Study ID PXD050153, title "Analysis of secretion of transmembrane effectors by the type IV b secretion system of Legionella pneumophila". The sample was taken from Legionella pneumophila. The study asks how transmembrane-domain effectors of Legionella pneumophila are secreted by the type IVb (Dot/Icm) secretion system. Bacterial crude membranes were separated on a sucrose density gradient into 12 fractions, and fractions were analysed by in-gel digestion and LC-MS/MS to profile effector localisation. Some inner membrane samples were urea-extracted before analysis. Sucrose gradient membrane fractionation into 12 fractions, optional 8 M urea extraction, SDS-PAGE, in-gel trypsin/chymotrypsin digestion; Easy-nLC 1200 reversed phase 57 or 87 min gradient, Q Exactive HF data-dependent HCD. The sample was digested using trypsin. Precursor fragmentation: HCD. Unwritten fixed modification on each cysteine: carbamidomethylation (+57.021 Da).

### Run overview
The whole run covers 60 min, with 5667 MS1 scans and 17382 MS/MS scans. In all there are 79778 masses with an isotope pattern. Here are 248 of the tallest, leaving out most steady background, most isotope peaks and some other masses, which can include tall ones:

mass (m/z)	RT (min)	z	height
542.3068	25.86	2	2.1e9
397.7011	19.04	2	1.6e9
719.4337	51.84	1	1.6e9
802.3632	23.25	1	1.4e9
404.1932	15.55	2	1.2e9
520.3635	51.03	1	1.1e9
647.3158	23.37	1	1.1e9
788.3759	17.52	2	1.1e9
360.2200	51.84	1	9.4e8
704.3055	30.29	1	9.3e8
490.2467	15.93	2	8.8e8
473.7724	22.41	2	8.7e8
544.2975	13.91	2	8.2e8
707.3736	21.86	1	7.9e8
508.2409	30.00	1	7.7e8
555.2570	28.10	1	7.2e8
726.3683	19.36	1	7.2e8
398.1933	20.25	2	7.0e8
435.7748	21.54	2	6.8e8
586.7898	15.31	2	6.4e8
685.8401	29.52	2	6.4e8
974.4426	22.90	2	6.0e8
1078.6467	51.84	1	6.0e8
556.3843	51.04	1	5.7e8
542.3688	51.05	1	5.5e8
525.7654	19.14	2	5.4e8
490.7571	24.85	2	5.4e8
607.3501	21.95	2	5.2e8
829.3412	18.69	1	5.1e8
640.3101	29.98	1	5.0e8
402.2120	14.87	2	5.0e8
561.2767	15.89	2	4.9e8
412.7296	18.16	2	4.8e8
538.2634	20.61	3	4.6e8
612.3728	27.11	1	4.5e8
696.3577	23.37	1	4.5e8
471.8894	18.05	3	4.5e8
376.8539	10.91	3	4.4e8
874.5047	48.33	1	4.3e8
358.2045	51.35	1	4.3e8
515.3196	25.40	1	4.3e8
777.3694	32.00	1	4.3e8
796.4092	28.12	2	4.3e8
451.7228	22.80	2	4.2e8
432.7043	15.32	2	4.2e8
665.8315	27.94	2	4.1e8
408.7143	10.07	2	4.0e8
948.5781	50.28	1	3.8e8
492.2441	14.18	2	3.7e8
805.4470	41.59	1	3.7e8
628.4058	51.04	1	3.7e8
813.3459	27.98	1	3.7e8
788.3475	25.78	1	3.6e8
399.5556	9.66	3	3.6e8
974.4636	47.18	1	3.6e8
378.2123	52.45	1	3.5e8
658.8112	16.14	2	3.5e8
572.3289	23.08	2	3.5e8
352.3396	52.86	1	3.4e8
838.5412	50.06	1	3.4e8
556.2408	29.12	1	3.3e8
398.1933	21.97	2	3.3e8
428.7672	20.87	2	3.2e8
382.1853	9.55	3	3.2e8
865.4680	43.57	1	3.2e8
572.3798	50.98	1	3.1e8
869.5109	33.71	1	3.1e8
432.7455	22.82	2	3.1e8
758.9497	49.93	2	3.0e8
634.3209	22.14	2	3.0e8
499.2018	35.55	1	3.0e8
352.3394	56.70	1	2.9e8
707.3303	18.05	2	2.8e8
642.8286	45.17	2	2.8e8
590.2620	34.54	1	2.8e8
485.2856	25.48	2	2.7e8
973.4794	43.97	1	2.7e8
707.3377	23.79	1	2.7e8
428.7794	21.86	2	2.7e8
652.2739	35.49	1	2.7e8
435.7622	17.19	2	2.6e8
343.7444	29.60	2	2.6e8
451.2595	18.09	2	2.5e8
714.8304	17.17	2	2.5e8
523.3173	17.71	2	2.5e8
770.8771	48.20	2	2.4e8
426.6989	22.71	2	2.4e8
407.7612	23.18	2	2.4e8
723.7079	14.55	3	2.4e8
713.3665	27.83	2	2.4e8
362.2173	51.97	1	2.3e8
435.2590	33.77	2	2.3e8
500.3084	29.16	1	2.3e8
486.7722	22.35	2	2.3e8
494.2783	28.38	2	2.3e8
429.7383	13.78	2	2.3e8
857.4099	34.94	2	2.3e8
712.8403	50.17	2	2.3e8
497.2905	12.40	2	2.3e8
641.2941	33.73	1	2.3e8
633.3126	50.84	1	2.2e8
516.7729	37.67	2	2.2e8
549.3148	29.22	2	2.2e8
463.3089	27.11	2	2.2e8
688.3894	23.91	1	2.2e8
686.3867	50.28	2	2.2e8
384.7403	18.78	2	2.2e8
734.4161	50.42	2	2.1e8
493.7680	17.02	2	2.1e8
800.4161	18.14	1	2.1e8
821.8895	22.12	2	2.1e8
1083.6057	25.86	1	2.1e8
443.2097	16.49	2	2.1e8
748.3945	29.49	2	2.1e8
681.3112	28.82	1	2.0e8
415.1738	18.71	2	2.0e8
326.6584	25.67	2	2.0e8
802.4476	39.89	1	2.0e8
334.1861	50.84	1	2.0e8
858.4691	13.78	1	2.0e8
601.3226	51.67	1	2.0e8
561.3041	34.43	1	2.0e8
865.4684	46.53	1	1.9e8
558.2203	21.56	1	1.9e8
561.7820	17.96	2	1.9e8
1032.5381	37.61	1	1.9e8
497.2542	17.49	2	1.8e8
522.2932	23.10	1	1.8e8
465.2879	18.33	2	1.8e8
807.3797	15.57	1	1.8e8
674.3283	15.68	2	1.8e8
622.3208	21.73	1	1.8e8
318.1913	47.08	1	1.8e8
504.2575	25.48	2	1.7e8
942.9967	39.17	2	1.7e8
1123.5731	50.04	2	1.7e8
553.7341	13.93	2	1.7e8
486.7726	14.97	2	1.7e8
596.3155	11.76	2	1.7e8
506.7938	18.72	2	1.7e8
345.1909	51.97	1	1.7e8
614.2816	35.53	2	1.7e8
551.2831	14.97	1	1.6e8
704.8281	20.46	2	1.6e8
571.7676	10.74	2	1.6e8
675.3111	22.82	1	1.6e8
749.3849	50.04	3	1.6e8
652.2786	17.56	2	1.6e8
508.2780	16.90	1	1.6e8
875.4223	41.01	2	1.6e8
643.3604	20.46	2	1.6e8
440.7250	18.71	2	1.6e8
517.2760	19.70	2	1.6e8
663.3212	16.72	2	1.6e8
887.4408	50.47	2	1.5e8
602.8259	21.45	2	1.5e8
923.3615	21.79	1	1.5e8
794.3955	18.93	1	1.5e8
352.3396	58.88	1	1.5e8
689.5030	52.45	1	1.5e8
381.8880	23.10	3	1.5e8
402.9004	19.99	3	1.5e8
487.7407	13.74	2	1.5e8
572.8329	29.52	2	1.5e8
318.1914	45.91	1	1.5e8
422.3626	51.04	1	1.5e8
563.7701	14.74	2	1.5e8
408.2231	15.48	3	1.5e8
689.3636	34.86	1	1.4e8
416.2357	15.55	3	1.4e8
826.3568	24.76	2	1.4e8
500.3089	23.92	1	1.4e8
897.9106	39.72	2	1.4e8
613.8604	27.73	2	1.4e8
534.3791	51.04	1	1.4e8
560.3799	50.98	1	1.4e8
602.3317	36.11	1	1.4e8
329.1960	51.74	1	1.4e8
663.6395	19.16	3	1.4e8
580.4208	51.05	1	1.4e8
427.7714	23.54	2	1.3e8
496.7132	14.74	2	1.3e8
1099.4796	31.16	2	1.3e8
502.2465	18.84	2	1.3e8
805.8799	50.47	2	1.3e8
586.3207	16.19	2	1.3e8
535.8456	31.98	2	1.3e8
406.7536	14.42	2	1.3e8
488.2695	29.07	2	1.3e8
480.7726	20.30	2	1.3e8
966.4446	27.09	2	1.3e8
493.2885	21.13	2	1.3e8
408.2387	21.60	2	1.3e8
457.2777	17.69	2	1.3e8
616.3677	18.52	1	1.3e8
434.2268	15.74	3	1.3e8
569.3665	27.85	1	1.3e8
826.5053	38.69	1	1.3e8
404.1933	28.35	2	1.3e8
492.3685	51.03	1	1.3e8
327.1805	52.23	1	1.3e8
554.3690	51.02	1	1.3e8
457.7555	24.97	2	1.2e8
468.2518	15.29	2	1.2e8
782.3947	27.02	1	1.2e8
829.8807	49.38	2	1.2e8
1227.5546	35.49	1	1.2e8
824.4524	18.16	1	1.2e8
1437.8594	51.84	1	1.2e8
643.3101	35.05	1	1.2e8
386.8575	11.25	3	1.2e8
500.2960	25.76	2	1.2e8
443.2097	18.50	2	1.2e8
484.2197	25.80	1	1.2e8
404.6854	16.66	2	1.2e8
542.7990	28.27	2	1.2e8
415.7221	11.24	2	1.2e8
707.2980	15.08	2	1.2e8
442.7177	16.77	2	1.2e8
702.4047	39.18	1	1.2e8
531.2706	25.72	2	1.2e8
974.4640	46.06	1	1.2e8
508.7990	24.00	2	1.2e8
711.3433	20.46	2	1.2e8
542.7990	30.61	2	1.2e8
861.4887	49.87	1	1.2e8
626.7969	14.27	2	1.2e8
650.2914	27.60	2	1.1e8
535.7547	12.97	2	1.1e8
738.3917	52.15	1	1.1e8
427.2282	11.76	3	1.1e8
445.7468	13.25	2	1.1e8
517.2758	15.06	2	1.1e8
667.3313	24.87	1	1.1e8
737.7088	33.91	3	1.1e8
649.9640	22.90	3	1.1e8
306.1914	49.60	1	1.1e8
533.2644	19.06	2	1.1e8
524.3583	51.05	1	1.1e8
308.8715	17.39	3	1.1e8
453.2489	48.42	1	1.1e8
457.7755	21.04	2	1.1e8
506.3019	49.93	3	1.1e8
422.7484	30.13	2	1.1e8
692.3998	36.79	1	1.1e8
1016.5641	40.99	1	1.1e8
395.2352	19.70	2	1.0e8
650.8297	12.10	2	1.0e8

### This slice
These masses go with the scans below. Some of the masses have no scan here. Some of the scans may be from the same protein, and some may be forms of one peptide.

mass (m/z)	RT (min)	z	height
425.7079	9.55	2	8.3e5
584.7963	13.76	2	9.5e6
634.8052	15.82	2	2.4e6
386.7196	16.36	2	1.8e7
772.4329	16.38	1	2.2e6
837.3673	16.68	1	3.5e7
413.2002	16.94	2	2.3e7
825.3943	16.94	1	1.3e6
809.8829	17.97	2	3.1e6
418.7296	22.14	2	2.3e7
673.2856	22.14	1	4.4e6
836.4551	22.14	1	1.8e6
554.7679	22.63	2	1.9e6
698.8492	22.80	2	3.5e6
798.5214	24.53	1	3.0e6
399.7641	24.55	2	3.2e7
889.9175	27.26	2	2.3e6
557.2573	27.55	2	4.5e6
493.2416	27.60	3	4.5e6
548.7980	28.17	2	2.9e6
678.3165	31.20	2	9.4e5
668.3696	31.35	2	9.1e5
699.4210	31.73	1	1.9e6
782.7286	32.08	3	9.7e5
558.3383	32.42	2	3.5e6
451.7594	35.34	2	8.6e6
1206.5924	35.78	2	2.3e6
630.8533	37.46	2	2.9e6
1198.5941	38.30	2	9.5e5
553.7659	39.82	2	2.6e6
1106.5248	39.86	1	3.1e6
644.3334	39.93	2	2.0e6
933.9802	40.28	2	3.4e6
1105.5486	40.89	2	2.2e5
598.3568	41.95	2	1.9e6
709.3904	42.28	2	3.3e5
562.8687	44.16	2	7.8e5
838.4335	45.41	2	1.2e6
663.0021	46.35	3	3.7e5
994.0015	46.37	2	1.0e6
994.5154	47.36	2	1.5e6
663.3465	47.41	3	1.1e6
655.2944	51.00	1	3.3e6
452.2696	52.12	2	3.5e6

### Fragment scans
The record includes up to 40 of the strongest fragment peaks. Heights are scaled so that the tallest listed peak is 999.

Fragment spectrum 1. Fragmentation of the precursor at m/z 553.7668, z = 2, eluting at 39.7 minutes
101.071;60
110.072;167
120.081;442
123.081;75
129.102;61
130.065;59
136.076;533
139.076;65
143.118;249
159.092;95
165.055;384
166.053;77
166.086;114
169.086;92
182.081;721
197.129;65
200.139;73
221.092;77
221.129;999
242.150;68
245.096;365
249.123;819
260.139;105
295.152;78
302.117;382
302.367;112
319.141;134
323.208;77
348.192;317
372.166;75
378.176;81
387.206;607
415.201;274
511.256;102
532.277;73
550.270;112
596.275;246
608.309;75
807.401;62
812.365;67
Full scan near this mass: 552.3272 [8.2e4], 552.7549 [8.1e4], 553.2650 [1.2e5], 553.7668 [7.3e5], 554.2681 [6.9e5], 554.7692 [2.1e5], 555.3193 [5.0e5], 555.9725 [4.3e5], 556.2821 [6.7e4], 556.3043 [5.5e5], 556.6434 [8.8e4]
Peptide call: TFVYPM(+15.99)GIY
Confidence: very high, 99%
Not ruled out: -
Interpreted peaks: 120.08 is imm F | 136.08 is imm Y | 182.08 is y1 | 221.13 is a2 | 245.10 is internal PM(+15.99) | 249.12 is b2 | 302.12 is internal PM(+15.99)G | 348.19 is b3 | 415.20 is internal PM(+15.99)GI | 511.26 is b4 | 532.28 is y5-CH4SO | 596.28 is y5 | 608.31 is b5 | 812.37 is b7

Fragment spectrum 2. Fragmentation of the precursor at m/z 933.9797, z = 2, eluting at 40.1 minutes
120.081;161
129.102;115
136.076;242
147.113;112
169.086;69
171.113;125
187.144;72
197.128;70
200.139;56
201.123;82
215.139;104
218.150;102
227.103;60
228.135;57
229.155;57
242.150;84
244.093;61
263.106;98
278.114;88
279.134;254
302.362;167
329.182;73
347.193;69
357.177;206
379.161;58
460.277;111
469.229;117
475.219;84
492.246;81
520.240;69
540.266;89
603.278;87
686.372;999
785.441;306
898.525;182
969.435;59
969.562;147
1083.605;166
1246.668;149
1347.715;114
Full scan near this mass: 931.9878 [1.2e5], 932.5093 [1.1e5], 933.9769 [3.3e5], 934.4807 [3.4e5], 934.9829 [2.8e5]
Peptide call: QSLSEYN(+0.98)IDSWAVILK
Confidence: very low, 20%
Not ruled out: ISSRTNASTTTNIEMLK (very low, 10%)
Interpreted peaks for the leading candidate: 129.10 is y1-H2O | 136.08 is imm Y | 147.11 is y1 | 329.18 is b3

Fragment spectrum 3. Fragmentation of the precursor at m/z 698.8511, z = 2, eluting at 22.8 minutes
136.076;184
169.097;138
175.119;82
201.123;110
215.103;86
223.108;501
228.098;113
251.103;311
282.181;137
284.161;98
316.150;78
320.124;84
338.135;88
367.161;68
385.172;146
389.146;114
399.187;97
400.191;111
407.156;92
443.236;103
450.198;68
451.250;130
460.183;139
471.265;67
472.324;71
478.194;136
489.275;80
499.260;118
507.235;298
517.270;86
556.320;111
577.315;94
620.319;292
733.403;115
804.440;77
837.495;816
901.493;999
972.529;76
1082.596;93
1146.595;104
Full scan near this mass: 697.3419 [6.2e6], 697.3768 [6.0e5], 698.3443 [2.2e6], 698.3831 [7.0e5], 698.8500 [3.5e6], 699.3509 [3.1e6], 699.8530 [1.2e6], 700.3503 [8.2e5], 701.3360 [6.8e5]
Peptide call: SYSSAPAIIGGM(+15.99)AR
Confidence: very high, 99%
Not ruled out: -
Interpreted peaks: 136.08 is imm Y | 169.10 is internal AP | 175.12 is y1 | 223.11 is a2 | 251.10 is b2 | 282.18 is internal PAI | 320.12 is b3-H2O | 338.14 is b3 | 407.16 is b4-H2O | 443.24 is y5-CH4SO | 451.25 is y9++ | 478.19 is b5-H2O | 507.24 is y5 | 556.32 is y6-CH4SO | 620.32 is y6 | 733.40 is y7 | 804.44 is y8 | 837.50 is y9-CH4SO | 901.49 is y9 | 972.53 is y10 | 1082.60 is y12-CH4SO | 1146.60 is y12

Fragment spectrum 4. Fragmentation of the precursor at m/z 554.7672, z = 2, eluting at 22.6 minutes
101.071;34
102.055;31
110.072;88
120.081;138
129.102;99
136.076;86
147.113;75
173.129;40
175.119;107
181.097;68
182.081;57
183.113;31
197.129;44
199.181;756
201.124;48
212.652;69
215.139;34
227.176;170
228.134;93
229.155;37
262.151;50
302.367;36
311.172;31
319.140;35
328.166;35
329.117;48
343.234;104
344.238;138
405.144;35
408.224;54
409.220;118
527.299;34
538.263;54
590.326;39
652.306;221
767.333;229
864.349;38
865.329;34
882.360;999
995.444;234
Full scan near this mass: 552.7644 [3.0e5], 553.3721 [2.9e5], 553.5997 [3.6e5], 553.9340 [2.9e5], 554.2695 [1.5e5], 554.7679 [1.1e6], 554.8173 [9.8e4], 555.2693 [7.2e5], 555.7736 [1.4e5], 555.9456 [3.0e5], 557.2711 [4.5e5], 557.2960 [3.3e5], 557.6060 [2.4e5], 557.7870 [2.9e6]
Peptide call: LLDDNEFSR
Confidence: very high, 99%
Not ruled out: -
Interpreted peaks: 102.06 is imm E | 120.08 is imm F | 175.12 is y1 | 199.18 is a2 | 227.18 is b2 | 262.15 is y2 | 409.22 is y3 | 538.26 is y4 | 652.31 is y5 | 767.33 is y6 | 864.35 is y7-H2O | 865.33 is y7-NH3 | 882.36 is y7 | 995.44 is y8

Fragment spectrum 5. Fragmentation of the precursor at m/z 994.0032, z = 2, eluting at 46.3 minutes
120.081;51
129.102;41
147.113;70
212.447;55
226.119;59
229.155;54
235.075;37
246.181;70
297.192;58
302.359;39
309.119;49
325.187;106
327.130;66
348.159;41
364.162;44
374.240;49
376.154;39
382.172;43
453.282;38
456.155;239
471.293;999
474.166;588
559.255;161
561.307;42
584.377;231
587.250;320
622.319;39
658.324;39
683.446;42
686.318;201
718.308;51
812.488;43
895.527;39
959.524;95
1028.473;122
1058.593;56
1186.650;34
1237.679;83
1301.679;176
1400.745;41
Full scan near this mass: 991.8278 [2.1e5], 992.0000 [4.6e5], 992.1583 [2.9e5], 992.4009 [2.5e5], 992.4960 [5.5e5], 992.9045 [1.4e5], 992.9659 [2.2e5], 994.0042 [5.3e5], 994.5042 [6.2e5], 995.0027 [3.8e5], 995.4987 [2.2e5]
Peptide call: (-17.03)-QQSM(+15.99)LVDQVM(+15.99)EVLPGAVK
Confidence: very high, 99%
Not ruled out: -
Interpreted peaks: 129.10 is y1-H2O | 147.11 is y1 | 226.12 is internal PGA | 229.16 is y2-NH3 | 235.08 is internal SM(+15.99) | 246.18 is y2 | 309.12 is b3-H2O | 325.19 is internal PGAV | 327.13 is b3 | 348.16 is internal SM(+15.99)L | 374.24 is y4 | 376.15 is internal VM(+15.99)E | 456.16 is b4-H2O | 471.29 is y5 | 474.17 is b4 | 559.26 is a5 | 584.38 is y6 | 587.25 is b5 | 622.32 is b6-CH4SO | 658.32 is a6 | 683.45 is y7 | 686.32 is b6 | 812.49 is y8 | 895.53 is y9-CH4SO | 959.52 is y9 | 1028.47 is b9 | 1058.59 is y10 | 1186.65 is y11 | 1237.68 is y12-CH4SO | 1301.68 is y12 | 1400.75 is y13

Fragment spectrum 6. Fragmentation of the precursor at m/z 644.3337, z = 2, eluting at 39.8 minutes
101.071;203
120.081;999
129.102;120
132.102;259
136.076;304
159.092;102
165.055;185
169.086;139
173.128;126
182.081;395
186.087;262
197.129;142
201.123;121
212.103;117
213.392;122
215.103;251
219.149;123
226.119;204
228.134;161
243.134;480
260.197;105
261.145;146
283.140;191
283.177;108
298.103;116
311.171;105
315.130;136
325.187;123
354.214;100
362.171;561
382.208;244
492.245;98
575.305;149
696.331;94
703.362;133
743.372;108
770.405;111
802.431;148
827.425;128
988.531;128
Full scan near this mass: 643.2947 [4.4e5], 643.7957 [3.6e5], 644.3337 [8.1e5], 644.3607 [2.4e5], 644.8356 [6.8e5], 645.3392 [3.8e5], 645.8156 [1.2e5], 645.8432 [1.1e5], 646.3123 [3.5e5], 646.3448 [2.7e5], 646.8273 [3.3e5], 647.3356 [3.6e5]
Peptide call: VDFVGPQVGQEL
Confidence: very high, 99%
Not ruled out: -
Interpreted peaks: 101.07 is imm Q | 120.08 is imm F | 132.10 is y1 | 215.10 is b2 | 243.13 is y2-H2O | 261.15 is y2 | 283.14 is internal GPQ | 315.13 is internal GQE | 325.19 is internal PQV | 362.17 is b3 | 382.21 is internal VGPQ | 743.37 is b7 | 770.41 is y7 | 827.43 is y8

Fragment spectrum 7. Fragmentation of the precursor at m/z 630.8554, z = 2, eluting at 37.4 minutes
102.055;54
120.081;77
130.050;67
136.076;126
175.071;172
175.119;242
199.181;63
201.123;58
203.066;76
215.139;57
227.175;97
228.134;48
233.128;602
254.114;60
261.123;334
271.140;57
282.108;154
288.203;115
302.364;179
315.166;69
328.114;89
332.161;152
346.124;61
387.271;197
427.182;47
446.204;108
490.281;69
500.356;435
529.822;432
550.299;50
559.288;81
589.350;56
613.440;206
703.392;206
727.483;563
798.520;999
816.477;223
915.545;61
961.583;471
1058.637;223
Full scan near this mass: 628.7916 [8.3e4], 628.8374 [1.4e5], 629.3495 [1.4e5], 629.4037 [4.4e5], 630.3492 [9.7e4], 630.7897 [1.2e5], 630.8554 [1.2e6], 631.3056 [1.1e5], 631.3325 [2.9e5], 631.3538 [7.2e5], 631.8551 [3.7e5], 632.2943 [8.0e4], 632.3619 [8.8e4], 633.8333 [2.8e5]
Peptide call: DSPYANIIVIR
Confidence: high, 90%
Not ruled out: -
Interpreted peaks: 136.08 is imm Y | 175.07 is a2 | 175.12 is y1 | 199.18 is internal II-CO | 203.07 is b2 | 227.18 is internal II | 228.13 is internal NI | 233.13 is internal PY-CO | 261.12 is internal PY | 282.11 is b3-H2O | 288.20 is y2 | 332.16 is internal PYA | 387.27 is y3 | 446.20 is internal PYAN | 500.36 is y4 | 529.82 is y9++ | 559.29 is internal PYANI | 613.44 is y5 | 727.48 is y6 | 798.52 is y7 | 961.58 is y8 | 1058.64 is y9

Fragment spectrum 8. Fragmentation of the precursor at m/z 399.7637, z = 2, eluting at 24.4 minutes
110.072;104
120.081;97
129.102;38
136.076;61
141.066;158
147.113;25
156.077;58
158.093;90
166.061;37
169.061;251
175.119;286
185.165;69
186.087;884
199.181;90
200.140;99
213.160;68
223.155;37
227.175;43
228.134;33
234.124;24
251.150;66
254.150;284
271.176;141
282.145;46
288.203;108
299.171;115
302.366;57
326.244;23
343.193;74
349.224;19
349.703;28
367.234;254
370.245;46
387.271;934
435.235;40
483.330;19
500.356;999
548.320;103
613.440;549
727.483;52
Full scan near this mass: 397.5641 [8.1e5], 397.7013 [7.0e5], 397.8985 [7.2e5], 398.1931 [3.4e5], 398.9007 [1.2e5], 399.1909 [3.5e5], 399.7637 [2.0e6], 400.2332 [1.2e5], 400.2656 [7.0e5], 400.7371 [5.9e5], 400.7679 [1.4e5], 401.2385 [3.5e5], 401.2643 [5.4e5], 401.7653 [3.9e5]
Against scan 7, this peptide measures about 462.18 Da lighter. Shared peaks include scan 7's y1, y2, y3, y4, y5 and y6.
Peptide call: ANIIVIR
Confidence: very high, 99%
Not ruled out: -
Interpreted peaks: 158.09 is a2 | 169.06 is b2-NH3 | 175.12 is y1 | 185.17 is internal IV-CO | 186.09 is b2 | 199.18 is internal II-CO | 200.14 is internal NI-CO | 213.16 is internal IV | 227.18 is internal II | 228.13 is internal NI | 271.18 is a3 | 282.15 is b3-NH3 | 288.20 is y2 | 299.17 is b3 | 326.24 is internal IIV | 370.25 is y3-NH3 | 387.27 is y3 | 483.33 is y4-NH3 | 500.36 is y4 | 613.44 is y5 | 727.48 is y6

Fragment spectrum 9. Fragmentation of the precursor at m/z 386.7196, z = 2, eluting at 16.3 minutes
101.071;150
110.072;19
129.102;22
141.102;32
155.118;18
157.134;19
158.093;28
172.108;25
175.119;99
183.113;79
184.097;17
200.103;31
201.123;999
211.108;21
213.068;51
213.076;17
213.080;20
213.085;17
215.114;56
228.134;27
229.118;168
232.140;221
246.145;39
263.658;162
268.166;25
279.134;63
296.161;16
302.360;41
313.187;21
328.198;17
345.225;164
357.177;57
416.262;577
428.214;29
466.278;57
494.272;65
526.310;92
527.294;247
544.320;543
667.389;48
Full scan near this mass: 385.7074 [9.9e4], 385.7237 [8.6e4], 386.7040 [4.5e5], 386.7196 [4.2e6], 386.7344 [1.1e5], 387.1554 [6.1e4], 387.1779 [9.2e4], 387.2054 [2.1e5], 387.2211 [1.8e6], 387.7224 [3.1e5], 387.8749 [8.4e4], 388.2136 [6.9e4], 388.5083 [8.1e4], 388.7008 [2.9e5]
Peptide call: DLQAIGR
Confidence: very high, 99%
Not ruled out: -
Interpreted peaks: 101.07 is imm Q | 158.09 is y1-NH3 | 172.11 is internal QA-CO | 175.12 is y1 | 200.10 is internal QA | 201.12 is a2 | 211.11 is b2-H2O | 215.11 is y2-NH3 | 229.12 is b2 | 232.14 is y2 | 313.19 is internal LQA | 328.20 is y3-NH3 | 345.23 is y3 | 357.18 is b3 | 416.26 is y4 | 428.21 is b4 | 527.29 is y5-NH3 | 544.32 is y5

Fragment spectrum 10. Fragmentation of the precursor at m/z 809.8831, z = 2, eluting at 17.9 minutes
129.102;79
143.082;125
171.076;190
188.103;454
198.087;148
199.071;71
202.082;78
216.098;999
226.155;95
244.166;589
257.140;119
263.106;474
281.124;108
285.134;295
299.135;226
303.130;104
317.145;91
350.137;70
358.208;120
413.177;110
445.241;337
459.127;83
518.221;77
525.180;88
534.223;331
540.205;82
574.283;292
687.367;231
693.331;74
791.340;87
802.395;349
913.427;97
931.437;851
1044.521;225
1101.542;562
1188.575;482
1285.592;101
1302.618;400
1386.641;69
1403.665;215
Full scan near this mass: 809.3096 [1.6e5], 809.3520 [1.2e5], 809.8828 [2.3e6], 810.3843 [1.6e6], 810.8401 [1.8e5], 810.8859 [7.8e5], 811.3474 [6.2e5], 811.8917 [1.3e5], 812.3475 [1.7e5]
Peptide call: NTTNSGIQ(+0.98)DIESNPK
Confidence: very high, 99%
Not ruled out: -
Interpreted peaks: 129.10 is y1-H2O | 188.10 is a2 | 198.09 is b2-H2O | 199.07 is b2-NH3 | 202.08 is internal NS | 216.10 is b2 | 226.16 is y2-H2O | 244.17 is y2 | 299.14 is b3-H2O | 303.13 is internal TNS | 317.15 is b3 | 358.21 is y3 | 413.18 is b4-H2O | 445.24 is y4 | 518.22 is b5 | 574.28 is y5 | 687.37 is y6 | 693.33 is y13-H2O++ | 802.40 is y7 | 913.43 is y8-H2O | 931.44 is y8 | 1044.52 is y9 | 1101.54 is y10 | 1188.58 is y11 | 1285.59 is y12-NH3 | 1302.62 is y12 | 1386.64 is y13-NH3 | 1403.67 is y13

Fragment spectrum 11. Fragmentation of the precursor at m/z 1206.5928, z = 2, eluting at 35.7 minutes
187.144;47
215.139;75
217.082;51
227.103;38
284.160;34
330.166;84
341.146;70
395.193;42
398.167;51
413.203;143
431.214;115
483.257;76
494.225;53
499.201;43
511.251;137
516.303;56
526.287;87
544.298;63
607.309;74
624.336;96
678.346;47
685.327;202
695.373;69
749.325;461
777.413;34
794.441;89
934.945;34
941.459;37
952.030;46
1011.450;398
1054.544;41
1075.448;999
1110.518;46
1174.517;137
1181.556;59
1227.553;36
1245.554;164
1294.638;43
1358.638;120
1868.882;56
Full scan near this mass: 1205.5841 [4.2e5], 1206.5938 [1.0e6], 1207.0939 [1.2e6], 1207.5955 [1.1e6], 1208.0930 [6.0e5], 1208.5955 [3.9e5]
Peptide call: TLSELPENGIIAVPNDPSNEM(+15.99)R
Confidence: low, 45%
Not ruled out: TLSELPENGLIAVPNDPSNEM(+15.99)R (low, 45%)
I/L variants: identical fragment masses.
Interpreted peaks for the leading candidate: 187.14 is a2 | 215.14 is b2 | 217.08 is internal SE | 227.10 is internal PE | 284.16 is b3-H2O | 330.17 is internal LSE | 341.15 is internal PEN | 398.17 is internal PENG | 413.20 is b4-H2O | 431.21 is b4 | 511.25 is internal PENGI | 516.30 is a5 | 526.29 is b5-H2O | 544.30 is b5 | 624.34 is internal PENGII | 685.33 is y6-CH4SO | 749.33 is y6 | 934.95 is y17++ | 941.46 is b9 | 1011.45 is y9-CH4SO | 1054.54 is b10 | 1075.45 is y9 | 1110.52 is y10-CH4SO | 1174.52 is y10 | 1181.56 is y11-CH4SO | 1227.55 is y11-H2O | 1245.55 is y11 | 1294.64 is y12-CH4SO | 1358.64 is y12 | 1868.88 is y17

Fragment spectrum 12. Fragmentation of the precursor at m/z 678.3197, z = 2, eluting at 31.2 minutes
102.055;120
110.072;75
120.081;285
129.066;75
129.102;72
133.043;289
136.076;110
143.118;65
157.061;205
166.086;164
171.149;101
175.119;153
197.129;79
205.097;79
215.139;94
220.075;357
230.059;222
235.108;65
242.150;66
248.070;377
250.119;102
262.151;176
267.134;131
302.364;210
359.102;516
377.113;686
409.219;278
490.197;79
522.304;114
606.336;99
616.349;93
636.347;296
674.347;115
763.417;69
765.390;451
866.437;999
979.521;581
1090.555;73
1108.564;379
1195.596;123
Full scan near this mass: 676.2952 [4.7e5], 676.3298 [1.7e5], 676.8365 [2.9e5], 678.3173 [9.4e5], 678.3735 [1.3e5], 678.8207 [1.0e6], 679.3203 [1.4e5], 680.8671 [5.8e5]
Peptide call: CSELTENIFSR
Confidence: very high, 99%
Not ruled out: -
Interpreted peaks: 102.06 is imm E | 120.08 is imm F | 133.04 is a1 | 175.12 is y1 | 197.13 is internal LT-H2O | 215.14 is internal LT | 220.08 is a2 | 230.06 is b2-H2O | 235.11 is internal FS | 248.07 is b2 | 262.15 is y2 | 359.10 is b3-H2O | 377.11 is b3 | 409.22 is y3 | 490.20 is b4 | 522.30 is y4 | 636.35 is y5 | 765.39 is y6 | 866.44 is y7 | 979.52 is y8 | 1090.56 is y9-H2O | 1108.56 is y9 | 1195.60 is y10

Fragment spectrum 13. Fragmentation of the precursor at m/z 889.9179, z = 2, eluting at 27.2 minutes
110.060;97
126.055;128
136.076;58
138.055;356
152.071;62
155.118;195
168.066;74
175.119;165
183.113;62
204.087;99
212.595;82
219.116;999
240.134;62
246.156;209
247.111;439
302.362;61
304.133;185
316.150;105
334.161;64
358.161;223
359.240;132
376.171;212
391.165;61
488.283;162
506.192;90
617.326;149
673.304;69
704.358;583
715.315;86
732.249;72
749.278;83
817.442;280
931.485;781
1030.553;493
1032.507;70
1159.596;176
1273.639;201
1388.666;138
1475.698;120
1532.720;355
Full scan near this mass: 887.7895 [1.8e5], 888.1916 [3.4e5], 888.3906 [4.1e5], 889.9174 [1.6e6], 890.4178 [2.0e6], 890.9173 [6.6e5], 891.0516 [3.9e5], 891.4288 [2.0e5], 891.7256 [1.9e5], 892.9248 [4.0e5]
Peptide call: M(+15.99)VGSDNEVNLSEEIAR
Confidence: very high, 99%
Not ruled out: -
Interpreted peaks: 175.12 is y1 | 183.11 is b2-CH4SO | 219.12 is a2 | 240.13 is b3-CH4SO | 246.16 is y2 | 247.11 is b2 | 304.13 is b3 | 359.24 is y3 | 391.17 is b4 | 488.28 is y4 | 506.19 is b5 | 617.33 is y5 | 704.36 is y6 | 732.25 is b7-NH3 | 749.28 is b7 | 817.44 is y7 | 931.49 is y8 | 1030.55 is y9 | 1159.60 is y10 | 1273.64 is y11 | 1388.67 is y12 | 1475.70 is y13 | 1532.72 is y14

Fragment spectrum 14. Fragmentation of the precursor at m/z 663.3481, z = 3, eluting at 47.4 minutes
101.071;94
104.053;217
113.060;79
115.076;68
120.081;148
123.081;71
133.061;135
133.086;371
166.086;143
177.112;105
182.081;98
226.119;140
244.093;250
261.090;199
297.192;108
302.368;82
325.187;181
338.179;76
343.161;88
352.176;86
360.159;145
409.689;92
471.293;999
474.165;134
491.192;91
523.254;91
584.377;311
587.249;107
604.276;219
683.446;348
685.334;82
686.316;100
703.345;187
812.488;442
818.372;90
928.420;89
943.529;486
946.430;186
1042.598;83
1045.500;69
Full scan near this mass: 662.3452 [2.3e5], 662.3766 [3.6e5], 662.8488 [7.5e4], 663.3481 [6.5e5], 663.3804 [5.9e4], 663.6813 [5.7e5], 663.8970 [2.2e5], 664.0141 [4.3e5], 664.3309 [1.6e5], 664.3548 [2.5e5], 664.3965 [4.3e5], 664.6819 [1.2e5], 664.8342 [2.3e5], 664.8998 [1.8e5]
Relative to scan 5, the neutral mass is about 1.03 Da heavier. Recurring here: scan 5's y5, y6, y7 and y8.
Peptide call: QQSM(+15.99)LVDQVMEVLPGAVK
Confidence: very high, 99%
Not ruled out: -
Interpreted peaks: 101.07 is a1 | 104.05 is imm M | 226.12 is internal PGA | 244.09 is internal DQ | 261.09 is internal ME | 325.19 is internal PGAV | 343.16 is internal VDQ | 360.16 is internal VME | 471.29 is y5 | 474.17 is b4-NH3 | 491.19 is b4 | 584.38 is y6 | 587.25 is b5-NH3 | 604.28 is b5 | 683.45 is y7 | 685.33 is b6-H2O | 686.32 is b6-NH3 | 703.35 is b6 | 812.49 is y8 | 818.37 is b7 | 928.42 is b8-H2O | 943.53 is y9 | 946.43 is b8 | 1042.60 is y10 | 1045.50 is b9

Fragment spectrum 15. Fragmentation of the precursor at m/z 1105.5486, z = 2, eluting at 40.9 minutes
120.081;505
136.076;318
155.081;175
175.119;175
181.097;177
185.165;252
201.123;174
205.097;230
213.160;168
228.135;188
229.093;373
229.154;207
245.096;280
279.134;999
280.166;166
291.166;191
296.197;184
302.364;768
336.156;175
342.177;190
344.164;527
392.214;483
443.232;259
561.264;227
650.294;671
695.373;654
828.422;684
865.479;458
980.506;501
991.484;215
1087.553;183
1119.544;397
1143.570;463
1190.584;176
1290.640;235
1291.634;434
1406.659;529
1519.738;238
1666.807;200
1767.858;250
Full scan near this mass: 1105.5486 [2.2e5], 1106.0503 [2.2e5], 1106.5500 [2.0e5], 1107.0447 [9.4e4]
Peptide call: M(+15.99)PVVTFIDTAGAYPGIGAEER
Confidence: very high, 99%
Not ruled out: -
Interpreted peaks: 120.08 is imm F | 136.08 is imm Y | 175.12 is y1 | 181.10 is b2-CH4SO | 228.14 is internal GIG | 245.10 is b2 | 280.17 is b3-CH4SO | 296.20 is internal PVV | 344.16 is b3 | 443.23 is b4 | 561.26 is y5 | 828.42 is y8 | 991.48 is y9 | 1119.54 is y11 | 1190.58 is y12 | 1291.63 is y13 | 1406.66 is y14 | 1519.74 is y15 | 1666.81 is y16 | 1767.86 is y17

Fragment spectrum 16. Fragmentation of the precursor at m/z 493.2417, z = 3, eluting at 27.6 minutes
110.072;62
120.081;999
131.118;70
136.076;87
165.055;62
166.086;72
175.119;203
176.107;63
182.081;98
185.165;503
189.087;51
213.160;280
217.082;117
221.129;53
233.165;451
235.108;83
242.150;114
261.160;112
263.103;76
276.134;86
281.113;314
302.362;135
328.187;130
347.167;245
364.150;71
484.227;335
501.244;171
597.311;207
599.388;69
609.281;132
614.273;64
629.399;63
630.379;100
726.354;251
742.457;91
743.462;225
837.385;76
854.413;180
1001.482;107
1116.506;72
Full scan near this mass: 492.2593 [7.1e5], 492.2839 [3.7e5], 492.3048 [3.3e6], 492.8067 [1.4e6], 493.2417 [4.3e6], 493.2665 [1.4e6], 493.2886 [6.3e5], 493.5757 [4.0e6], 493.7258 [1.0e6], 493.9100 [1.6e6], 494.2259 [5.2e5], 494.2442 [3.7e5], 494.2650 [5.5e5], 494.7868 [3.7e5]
Peptide call: IFTDFQELHGDR
Confidence: very high, 99%
Not ruled out: -
Interpreted peaks: 110.07 is imm H | 120.08 is imm F | 175.12 is y1 | 189.09 is internal TD-CO | 217.08 is internal TD | 233.17 is a2 | 235.11 is internal DF-CO | 261.16 is b2 | 263.10 is internal DF | 276.13 is internal FQ | 347.17 is y3 | 364.15 is internal FTD | 484.23 is y4 | 501.24 is y8++ | 597.31 is y5 | 609.28 is y10++ | 726.35 is y6 | 837.39 is y7-NH3 | 854.41 is y7 | 1001.48 is y8 | 1116.51 is y9

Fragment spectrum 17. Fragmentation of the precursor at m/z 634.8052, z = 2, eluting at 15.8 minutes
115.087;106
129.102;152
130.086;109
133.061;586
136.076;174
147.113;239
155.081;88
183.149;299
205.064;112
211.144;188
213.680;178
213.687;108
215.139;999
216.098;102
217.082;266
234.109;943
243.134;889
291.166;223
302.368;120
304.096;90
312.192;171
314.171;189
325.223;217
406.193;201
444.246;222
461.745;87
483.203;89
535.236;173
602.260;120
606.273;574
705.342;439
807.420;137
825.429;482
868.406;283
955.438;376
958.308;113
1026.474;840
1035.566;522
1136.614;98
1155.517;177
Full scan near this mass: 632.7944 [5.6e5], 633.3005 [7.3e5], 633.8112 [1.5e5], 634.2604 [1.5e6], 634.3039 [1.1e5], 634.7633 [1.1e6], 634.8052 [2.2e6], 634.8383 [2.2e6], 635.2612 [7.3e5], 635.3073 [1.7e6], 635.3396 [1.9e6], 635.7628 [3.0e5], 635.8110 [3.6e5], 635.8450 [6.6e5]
Peptide call: LEASYVAEDGSK
Confidence: very high, 99%
Not ruled out: -
Interpreted peaks: 129.10 is y1-H2O | 130.09 is y1-NH3 | 136.08 is imm Y | 147.11 is y1 | 215.14 is a2 | 243.13 is b2 | 291.17 is y3 | 314.17 is b3 | 406.19 is y4 | 535.24 is y5 | 606.27 is y6 | 705.34 is y7 | 868.41 is y8 | 955.44 is y9 | 1026.47 is y10 | 1155.52 is y11

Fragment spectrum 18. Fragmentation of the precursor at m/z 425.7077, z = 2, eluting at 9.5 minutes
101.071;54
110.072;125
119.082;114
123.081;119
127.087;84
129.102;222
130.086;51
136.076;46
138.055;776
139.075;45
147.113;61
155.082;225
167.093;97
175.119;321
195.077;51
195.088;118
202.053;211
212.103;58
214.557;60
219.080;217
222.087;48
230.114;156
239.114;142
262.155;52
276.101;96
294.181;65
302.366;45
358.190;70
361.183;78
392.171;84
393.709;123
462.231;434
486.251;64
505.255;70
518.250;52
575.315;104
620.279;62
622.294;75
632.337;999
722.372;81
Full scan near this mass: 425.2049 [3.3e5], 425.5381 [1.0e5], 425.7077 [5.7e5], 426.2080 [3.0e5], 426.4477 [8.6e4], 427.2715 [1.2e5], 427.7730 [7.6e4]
Peptide call: AM(+15.99)GITADR
Confidence: very high, 99%
Not ruled out: -
Interpreted peaks: 155.08 is b2-CH4SO | 175.12 is y1 | 212.10 is b3-CH4SO | 219.08 is b2 | 276.10 is b3 | 361.18 is y3 | 393.71 is parent-CH4SO++ | 462.23 is y4 | 575.32 is y5 | 632.34 is y6

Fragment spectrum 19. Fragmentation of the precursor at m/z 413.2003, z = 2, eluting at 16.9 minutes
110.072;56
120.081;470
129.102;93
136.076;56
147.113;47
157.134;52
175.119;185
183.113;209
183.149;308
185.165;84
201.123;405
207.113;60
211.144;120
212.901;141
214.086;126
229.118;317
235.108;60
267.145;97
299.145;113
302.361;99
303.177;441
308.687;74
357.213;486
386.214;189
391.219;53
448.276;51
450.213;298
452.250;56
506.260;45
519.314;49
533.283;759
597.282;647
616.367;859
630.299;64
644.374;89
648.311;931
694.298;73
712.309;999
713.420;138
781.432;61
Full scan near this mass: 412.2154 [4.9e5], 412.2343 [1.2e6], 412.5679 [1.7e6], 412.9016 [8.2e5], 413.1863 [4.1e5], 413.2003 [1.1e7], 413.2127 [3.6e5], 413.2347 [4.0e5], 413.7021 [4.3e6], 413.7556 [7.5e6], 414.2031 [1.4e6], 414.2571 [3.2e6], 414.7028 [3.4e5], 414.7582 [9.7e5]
Peptide call: IDFM(+15.99)GAR
Confidence: very high, 99%
Not ruled out: -
Interpreted peaks: 120.08 is imm F | 175.12 is y1 | 201.12 is a2 | 229.12 is b2 | 267.15 is y5-CH4SO++ | 299.15 is y5++ | 303.18 is y3 | 386.21 is y4-CH4SO | 450.21 is y4 | 533.28 is y5-CH4SO | 597.28 is y5 | 648.31 is y6-CH4SO | 694.30 is y6-H2O | 712.31 is y6

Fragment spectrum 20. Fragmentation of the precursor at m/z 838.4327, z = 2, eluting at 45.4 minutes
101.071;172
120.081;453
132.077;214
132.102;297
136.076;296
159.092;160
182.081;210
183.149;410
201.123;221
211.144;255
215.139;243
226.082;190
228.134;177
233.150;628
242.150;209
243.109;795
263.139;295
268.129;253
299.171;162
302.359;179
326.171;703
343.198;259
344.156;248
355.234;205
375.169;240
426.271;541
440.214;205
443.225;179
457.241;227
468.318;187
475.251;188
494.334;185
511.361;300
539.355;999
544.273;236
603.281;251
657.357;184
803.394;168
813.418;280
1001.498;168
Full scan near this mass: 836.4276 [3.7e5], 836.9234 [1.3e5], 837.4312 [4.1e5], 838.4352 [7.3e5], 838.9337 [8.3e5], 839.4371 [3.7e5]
Peptide call: TSPIDIM(+15.99)NISINQTL
Confidence: high, 90%
Not ruled out: -
Interpreted peaks: 101.07 is imm Q | 132.10 is y1 | 215.14 is y2-H2O | 233.15 is y2 | 268.13 is b3-H2O | 326.17 is internal PID | 343.20 is y3-H2O | 344.16 is internal NQT | 375.17 is internal IM(+15.99)N | 443.23 is internal SINQ | 457.24 is y4-H2O | 475.25 is y4 | 657.36 is y6-H2O | 1001.50 is b9

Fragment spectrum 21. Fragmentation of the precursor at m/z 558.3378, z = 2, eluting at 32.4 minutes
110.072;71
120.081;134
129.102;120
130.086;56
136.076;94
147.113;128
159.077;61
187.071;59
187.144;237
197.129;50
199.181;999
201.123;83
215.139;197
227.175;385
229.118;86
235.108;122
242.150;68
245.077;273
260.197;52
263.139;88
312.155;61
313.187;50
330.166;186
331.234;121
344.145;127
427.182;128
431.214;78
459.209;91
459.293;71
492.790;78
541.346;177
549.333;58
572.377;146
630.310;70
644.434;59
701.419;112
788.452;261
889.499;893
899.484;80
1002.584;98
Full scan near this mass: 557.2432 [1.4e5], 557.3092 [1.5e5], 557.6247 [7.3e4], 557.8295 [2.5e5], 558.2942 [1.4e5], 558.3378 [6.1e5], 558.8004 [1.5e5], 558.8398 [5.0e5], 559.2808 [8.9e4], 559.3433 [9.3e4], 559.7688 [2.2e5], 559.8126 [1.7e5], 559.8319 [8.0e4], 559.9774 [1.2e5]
Peptide call: LLTSELQALK
Confidence: very high, 99%
Not ruled out: -
Interpreted peaks: 129.10 is y1-H2O | 130.09 is y1-NH3 | 147.11 is y1 | 187.14 is internal LT-CO | 197.13 is internal LT-H2O | 199.18 is a2 | 215.14 is internal LT | 227.18 is b2 | 242.15 is internal LQ | 260.20 is y2 | 312.16 is internal SEL-H2O | 313.19 is internal LQA | 330.17 is internal SEL | 331.23 is y3 | 431.21 is internal LTSE | 459.29 is y4 | 492.79 is y9-H2O++ | 549.33 is parent-H2O++ | 572.38 is y5 | 701.42 is y6 | 788.45 is y7 | 889.50 is y8 | 1002.58 is y9

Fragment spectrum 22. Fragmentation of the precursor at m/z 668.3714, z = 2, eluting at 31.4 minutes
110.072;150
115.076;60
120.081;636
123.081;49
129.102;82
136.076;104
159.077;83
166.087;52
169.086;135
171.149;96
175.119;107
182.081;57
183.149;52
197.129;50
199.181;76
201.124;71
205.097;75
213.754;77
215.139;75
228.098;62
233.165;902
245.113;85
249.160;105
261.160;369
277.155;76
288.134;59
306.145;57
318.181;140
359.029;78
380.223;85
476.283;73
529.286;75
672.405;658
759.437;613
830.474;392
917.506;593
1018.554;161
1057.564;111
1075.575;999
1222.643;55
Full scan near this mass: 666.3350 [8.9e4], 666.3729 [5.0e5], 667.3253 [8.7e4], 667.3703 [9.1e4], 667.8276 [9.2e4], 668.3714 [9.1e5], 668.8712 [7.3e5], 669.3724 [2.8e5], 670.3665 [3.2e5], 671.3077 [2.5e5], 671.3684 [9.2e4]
Peptide call: LFGTSASPVTSLR
Confidence: very high, 99%
Not ruled out: -
Interpreted peaks: 120.08 is imm F | 159.08 is internal GT | 175.12 is y1 | 197.13 is internal PV | 201.12 is internal VT | 205.10 is internal FG | 233.17 is a2 | 261.16 is b2 | 288.13 is internal FGT-H2O | 306.15 is internal FGT | 318.18 is b3 | 380.22 is y7++ | 476.28 is y4 | 529.29 is y11-H2O++ | 672.41 is y6 | 759.44 is y7 | 830.47 is y8 | 917.51 is y9 | 1018.55 is y10 | 1057.56 is y11-H2O | 1075.58 is y11 | 1222.64 is y12

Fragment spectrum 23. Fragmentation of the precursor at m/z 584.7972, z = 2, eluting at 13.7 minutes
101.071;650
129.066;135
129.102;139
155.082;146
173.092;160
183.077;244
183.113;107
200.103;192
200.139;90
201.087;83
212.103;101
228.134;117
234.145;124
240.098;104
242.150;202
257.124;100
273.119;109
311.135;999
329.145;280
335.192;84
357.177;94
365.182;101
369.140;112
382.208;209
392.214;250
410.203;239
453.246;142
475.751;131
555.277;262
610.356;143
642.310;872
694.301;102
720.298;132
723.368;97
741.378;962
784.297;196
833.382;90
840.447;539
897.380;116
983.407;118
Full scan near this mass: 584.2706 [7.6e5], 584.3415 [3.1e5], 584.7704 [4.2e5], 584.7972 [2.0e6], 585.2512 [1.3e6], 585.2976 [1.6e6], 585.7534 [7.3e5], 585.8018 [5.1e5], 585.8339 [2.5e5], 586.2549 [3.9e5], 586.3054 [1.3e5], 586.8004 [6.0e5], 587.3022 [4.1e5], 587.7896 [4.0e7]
Peptide call: EAQVVSYGTSK
Confidence: very high, 99%
Not ruled out: -
Interpreted peaks: 101.07 is imm Q | 129.10 is y1-H2O | 173.09 is a2 | 183.08 is b2-H2O | 200.10 is internal AQ | 200.14 is internal QV-CO | 201.09 is b2 | 228.13 is internal QV | 234.15 is y2 | 311.14 is b3-H2O | 329.15 is b3 | 335.19 is y3 | 392.21 is y4 | 410.20 is b4-H2O | 475.75 is y9-H2O++ | 555.28 is y5 | 642.31 is y6 | 723.37 is y7-H2O | 741.38 is y7 | 840.45 is y8

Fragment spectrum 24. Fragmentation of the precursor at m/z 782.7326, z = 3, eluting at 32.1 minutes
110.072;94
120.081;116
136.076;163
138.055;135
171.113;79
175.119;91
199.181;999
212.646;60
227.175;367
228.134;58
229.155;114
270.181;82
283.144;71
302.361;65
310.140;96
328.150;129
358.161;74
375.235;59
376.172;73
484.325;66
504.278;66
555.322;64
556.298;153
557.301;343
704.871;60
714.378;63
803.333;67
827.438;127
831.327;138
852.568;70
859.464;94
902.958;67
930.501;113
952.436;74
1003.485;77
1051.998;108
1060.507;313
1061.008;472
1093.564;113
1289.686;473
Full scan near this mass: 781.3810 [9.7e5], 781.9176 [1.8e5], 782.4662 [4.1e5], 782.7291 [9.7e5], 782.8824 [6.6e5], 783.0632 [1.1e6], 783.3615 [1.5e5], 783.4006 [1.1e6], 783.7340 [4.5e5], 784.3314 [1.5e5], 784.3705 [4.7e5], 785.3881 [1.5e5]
Peptide call: IINSDTFEHPVYAGNAIETVR
Confidence: high, 90%
Not ruled out: -
Interpreted peaks: 110.07 is imm H | 120.08 is imm F | 136.08 is imm Y | 175.12 is y1 | 199.18 is a2 | 227.18 is b2 | 228.13 is internal IN | 375.24 is y3 | 504.28 is y4 | 704.87 is y13-H2O++ | 859.46 is y8 | 930.50 is y9 | 1003.49 is y18++ | 1052.00 is y19-NH3++ | 1060.51 is y19++ | 1061.01 is y19++ iso1 | 1093.56 is y10 | 1289.69 is y12

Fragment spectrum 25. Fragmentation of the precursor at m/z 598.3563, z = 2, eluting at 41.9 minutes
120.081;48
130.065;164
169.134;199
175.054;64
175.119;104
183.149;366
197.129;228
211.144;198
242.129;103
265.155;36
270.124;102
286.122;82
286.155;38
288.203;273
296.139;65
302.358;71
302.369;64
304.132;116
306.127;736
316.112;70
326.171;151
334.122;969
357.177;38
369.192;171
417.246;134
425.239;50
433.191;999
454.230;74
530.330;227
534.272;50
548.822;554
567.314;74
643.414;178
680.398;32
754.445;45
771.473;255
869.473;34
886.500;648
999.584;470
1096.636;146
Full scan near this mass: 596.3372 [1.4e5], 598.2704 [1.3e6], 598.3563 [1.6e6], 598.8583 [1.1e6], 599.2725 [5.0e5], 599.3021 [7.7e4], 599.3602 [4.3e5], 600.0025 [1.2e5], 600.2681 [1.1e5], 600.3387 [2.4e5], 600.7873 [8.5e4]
Peptide call: VPLDQLIELR
Confidence: very high, 99%
Not ruled out: -
Interpreted peaks: 169.13 is a2 | 175.12 is y1 | 183.15 is internal PL-CO | 197.13 is b2 | 211.14 is internal PL | 288.20 is y2 | 326.17 is internal PLD | 357.18 is internal LDQ | 417.25 is y3 | 425.24 is b4 | 454.23 is internal PLDQ | 530.33 is y4 | 548.82 is y9++ | 567.31 is internal PLDQL | 643.41 is y5 | 680.40 is internal PLDQLI | 754.45 is y6-NH3 | 771.47 is y6 | 869.47 is y7-NH3 | 886.50 is y7 | 999.58 is y8 | 1096.64 is y9

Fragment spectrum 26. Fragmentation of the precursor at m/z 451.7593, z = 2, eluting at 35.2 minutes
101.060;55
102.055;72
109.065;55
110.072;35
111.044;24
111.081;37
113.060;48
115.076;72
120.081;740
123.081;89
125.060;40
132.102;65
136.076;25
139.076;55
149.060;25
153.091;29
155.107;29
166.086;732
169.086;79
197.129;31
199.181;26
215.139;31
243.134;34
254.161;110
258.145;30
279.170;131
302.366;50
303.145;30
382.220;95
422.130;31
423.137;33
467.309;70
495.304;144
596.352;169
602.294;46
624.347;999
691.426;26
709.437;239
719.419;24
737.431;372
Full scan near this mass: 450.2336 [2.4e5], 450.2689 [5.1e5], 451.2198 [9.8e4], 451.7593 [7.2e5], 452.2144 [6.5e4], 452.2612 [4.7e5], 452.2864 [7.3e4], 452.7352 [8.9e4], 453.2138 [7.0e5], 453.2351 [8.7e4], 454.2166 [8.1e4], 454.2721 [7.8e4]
Peptide call: RPQLELF
Confidence: high, 95%
Not ruled out: -
Interpreted peaks: 102.06 is imm E | 120.08 is imm F | 166.09 is y1 | 215.14 is internal LE-CO | 243.13 is internal LE | 254.16 is b2 | 279.17 is y2 | 382.22 is b3 | 467.31 is a4 | 495.30 is b4 | 596.35 is a5 | 624.35 is b5 | 709.44 is a6 | 719.42 is b6-H2O | 737.43 is b6

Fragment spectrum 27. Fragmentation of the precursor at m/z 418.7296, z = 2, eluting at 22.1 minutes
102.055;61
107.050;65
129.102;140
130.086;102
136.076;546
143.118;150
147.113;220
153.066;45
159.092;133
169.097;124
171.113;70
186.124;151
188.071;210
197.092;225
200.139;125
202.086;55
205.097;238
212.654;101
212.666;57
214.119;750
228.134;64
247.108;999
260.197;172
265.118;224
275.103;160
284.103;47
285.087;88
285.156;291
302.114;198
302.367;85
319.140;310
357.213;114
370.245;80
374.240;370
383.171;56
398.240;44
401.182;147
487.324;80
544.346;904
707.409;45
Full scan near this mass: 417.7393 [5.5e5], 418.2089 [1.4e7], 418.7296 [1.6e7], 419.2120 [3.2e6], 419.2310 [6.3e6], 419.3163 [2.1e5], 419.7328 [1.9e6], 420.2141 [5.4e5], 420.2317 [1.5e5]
Peptide call: EYGLNIK
Confidence: very high, 98%
Not ruled out: -
Interpreted peaks: 102.06 is a1 | 129.10 is y1-H2O | 130.09 is y1-NH3 | 136.08 is imm Y | 147.11 is y1 | 260.20 is y2 | 265.12 is a2 | 275.10 is b2-H2O | 285.16 is internal GLN | 357.21 is y3-NH3 | 374.24 is y3 | 398.24 is internal GLNI | 487.32 is y4 | 544.35 is y5 | 707.41 is y6

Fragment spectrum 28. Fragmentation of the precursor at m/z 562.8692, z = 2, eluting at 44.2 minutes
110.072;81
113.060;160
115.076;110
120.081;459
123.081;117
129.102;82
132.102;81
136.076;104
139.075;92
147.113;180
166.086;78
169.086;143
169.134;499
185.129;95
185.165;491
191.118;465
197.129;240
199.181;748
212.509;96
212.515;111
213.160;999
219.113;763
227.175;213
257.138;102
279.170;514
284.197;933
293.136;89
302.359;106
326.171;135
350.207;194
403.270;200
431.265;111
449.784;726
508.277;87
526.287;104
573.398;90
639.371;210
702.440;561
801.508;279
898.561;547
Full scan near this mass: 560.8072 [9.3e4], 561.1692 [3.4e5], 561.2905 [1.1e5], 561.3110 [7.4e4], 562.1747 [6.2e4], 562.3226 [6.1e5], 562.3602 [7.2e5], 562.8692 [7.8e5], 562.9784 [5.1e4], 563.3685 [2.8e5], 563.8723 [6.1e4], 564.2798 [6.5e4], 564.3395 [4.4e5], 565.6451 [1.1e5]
Peptide call: LLPVESILIK
Confidence: high, 95%
Not ruled out: -
Interpreted peaks: 129.10 is y1-H2O | 147.11 is y1 | 199.18 is a2 | 227.18 is b2 | 326.17 is internal PVE | 449.78 is y8++ | 526.29 is internal PVESI | 573.40 is y5 | 639.37 is b6 | 702.44 is y6 | 801.51 is y7 | 898.56 is y8

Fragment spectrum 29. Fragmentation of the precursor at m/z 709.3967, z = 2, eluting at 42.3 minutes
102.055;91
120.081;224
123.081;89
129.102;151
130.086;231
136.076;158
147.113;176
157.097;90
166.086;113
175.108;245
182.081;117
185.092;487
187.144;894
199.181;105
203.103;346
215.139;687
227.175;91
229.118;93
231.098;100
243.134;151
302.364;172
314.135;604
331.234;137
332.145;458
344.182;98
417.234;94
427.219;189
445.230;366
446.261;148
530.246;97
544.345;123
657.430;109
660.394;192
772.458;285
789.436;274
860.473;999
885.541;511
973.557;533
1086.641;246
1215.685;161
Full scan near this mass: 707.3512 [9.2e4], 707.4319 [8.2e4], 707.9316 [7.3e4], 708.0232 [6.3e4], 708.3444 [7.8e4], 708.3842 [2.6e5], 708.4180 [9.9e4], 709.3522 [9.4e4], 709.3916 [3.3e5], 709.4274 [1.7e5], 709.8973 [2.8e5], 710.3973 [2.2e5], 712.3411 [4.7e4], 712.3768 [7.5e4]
Peptide call: TTELIAETLDLAK
Confidence: very high, 99%
Not ruled out: -
Interpreted peaks: 102.06 is imm E | 129.10 is y1-H2O | 130.09 is y1-NH3 | 147.11 is y1 | 175.11 is a2 | 185.09 is b2-H2O | 187.14 is internal TL-CO | 199.18 is internal LI-CO | 203.10 is b2 | 215.14 is internal TL | 227.18 is internal LI | 229.12 is internal LD | 231.10 is internal TE | 243.13 is internal EL | 314.14 is b3-H2O | 331.23 is y3 | 332.15 is b3 | 344.18 is internal TEL | 417.23 is a4 | 427.22 is b4-H2O | 445.23 is b4 | 446.26 is y4 | 660.39 is y6 | 789.44 is y7 | 860.47 is y8 | 973.56 is y9 | 1086.64 is y10 | 1215.69 is y11

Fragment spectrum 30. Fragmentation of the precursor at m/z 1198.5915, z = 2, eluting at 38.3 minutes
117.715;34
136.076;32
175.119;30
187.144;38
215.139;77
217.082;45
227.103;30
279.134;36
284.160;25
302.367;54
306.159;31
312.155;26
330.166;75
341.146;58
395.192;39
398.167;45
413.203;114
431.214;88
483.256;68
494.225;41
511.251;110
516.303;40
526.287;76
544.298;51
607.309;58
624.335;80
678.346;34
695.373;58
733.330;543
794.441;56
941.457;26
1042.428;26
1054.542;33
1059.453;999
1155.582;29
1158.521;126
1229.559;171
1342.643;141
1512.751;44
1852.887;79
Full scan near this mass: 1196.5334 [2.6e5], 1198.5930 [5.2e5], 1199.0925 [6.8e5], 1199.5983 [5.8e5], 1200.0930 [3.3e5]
Peptide call: TLSELPENGIIAVPNDPSNEMR
Confidence: low, 50%
Not ruled out: TLSELPENGLIAVPNDPSNEMR (low, 50%)
I/L variants: identical fragment masses.
Interpreted peaks for the leading candidate: 175.12 is y1 | 187.14 is a2 | 215.14 is b2 | 217.08 is internal SE | 227.10 is internal PE | 284.16 is b3-H2O | 306.16 is y2 | 312.16 is internal LSE-H2O | 330.17 is internal LSE | 341.15 is internal PEN | 398.17 is internal PENG | 413.20 is b4-H2O | 431.21 is b4 | 511.25 is internal PENGI | 516.30 is a5 | 526.29 is b5-H2O | 544.30 is b5 | 624.34 is internal PENGII | 733.33 is y6 | 941.46 is b9 | 1042.43 is y9-NH3 | 1054.54 is b10 | 1059.45 is y9 | 1158.52 is y10 | 1229.56 is y11 | 1342.64 is y12 | 1512.75 is y14 | 1852.89 is y17

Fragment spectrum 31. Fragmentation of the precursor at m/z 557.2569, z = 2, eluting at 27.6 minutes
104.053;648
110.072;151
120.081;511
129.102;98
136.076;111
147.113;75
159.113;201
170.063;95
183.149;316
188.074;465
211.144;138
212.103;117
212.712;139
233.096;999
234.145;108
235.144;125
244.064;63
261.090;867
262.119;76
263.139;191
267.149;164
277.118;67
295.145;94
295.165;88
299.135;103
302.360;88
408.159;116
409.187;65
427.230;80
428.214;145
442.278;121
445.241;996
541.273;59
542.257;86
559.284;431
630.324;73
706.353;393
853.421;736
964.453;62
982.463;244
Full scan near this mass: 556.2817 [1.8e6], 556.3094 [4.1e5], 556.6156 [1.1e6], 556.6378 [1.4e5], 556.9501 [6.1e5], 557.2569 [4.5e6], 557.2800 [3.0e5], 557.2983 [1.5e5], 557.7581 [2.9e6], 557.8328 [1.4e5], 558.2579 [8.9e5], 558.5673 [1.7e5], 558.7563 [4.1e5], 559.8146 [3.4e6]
Peptide call: MEFFNPNSK
Confidence: very high, 99%
Not ruled out: -
Interpreted peaks: 104.05 is imm M | 120.08 is imm F | 129.10 is y1-H2O | 147.11 is y1 | 212.10 is internal NP | 233.10 is a2 | 234.15 is y2 | 261.09 is b2 | 262.12 is internal FN | 267.15 is internal FF-CO | 277.12 is internal EF | 295.15 is internal FF | 299.14 is internal PNS | 408.16 is b3 | 409.19 is internal FFN | 427.23 is y4-H2O | 428.21 is y4-NH3 | 445.24 is y4 | 541.27 is y5-H2O | 542.26 is y5-NH3 | 559.28 is y5 | 706.35 is y6 | 853.42 is y7 | 964.45 is y8-H2O | 982.46 is y8

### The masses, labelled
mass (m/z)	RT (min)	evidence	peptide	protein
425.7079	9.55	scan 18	AM(+15.99)GITADR	accA
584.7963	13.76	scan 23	EAQVVSYGTSK	secF
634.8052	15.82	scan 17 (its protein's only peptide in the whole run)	LEASYVAEDGSK	thrS (rests on one peptide)
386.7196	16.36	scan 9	DLQAIGR	MetQ/NlpA family lipoprotein (A0A2S6EYH5)
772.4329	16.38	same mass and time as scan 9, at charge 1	DLQAIGR	MetQ/NlpA family lipoprotein (A0A2S6EYH5)
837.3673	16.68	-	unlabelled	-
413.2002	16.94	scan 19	IDFM(+15.99)GAR	secF
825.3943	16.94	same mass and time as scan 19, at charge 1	IDFM(+15.99)GAR	secF
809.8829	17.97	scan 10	NTTNSGIQ(+0.98)DIESNPK	MetQ/NlpA family lipoprotein (A0A2S6EYH5)
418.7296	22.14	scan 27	EYGLNIK	MetQ/NlpA family lipoprotein (A0A2S6EYH5)
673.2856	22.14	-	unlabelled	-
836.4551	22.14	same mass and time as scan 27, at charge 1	EYGLNIK	MetQ/NlpA family lipoprotein (A0A2S6EYH5)
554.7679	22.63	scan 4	LLDDNEFSR	2-polyprenyl-6-methoxyphenol hydroxylase (A0A378JZZ9)
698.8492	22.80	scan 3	SYSSAPAIIGGM(+15.99)AR	accA
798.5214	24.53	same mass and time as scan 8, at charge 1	ANIIVIR	MetQ/NlpA family lipoprotein (A0A2S6EYH5)
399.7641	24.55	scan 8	ANIIVIR	MetQ/NlpA family lipoprotein (A0A2S6EYH5)
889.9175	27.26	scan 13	M(+15.99)VGSDNEVNLSEEIAR	accA
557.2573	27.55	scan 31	MEFFNPNSK	secF
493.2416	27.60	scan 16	IFTDFQELHGDR	accA
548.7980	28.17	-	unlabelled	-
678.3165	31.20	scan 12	CSELTENIFSR	accA
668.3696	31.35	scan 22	LFGTSASPVTSLR	2-polyprenyl-6-methoxyphenol hydroxylase (A0A378JZZ9)
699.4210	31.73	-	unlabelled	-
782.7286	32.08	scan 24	IINSDTFEHPVYAGNAIETVR	Electron transfer flavoprotein subunit alpha (A0AAN5T0P6)
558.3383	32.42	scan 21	LLTSELQALK	accA
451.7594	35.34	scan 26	RPQLELF	MetQ/NlpA family lipoprotein (A0A2S6EYH5)
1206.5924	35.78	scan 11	TLSELPENGIIAVPNDPSNEM(+15.99)R (I or L uncertain)	MetQ/NlpA family lipoprotein (A0A2S6EYH5)
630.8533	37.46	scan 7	DSPYANIIVIR	MetQ/NlpA family lipoprotein (A0A2S6EYH5)
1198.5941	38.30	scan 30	TLSELPENGIIAVPNDPSNEMR (I or L uncertain)	MetQ/NlpA family lipoprotein (A0A2S6EYH5)
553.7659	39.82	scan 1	TFVYPM(+15.99)GIY	MetQ/NlpA family lipoprotein (A0A2S6EYH5)
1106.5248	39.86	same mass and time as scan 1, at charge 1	TFVYPM(+15.99)GIY	MetQ/NlpA family lipoprotein (A0A2S6EYH5)
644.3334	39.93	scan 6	VDFVGPQVGQEL	secF
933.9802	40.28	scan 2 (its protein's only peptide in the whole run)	QSLSEYN(+0.98)IDSWAVILK (only a guess)	Mechanosensitive ion channel (A0A378KF10), if the peptide is right (rests on one peptide)
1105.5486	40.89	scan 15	M(+15.99)PVVTFIDTAGAYPGIGAEER	accA
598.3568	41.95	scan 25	VPLDQLIELR	accA
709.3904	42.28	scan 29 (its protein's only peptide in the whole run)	TTELIAETLDLAK	Mechanosensitive ion channel (A0A378KF10) (rests on one peptide)
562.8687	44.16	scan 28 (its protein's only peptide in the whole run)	LLPVESILIK	murD (rests on one peptide)
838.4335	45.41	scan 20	TSPIDIM(+15.99)NISINQTL	secF
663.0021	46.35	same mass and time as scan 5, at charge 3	(-17.03)-QQSM(+15.99)LVDQVM(+15.99)EVLPGAVK	secF
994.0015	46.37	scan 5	(-17.03)-QQSM(+15.99)LVDQVM(+15.99)EVLPGAVK	secF
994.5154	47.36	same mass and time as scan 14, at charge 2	QQSM(+15.99)LVDQVMEVLPGAVK	secF
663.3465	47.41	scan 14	QQSM(+15.99)LVDQVMEVLPGAVK	secF
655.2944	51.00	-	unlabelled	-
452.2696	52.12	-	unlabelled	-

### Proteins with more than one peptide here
- Scans 1, 7, 8, 9, 10, 11, 26, 27 and 30: 8 peptides of MetQ/NlpA family lipoprotein (C3928_09225, A0A2S6EYH5). These scans cover residues 52-58, 98-113, 119-140, 155-169, 216-226 and 232-238 of its 263 residues.
- Scans 3, 12, 13, 15, 16, 18, 21 and 25: 8 peptides of Acetyl-coenzyme A carboxylase carboxyl transferase subunit alpha (accA, Q5ZXE6). These scans cover residues 24-39, 44-54, 79-104, 152-172, 247-254, 286-295 and 297-306 of its 317 residues.
- Scans 4 and 22: 2 peptides of 2-polyprenyl-6-methoxyphenol hydroxylase (ubiH_2, A0A378JZZ9). These scans cover residues 237-245 and 351-363 of its 387 residues.
- Scans 5, 6, 14, 19, 20, 23 and 31: 6 peptides of Protein-export membrane protein SecF (secF, Q5ZU08). These scans cover residues 1-16, 75-85, 98-115, 118-129 and 218-232 of its 305 residues.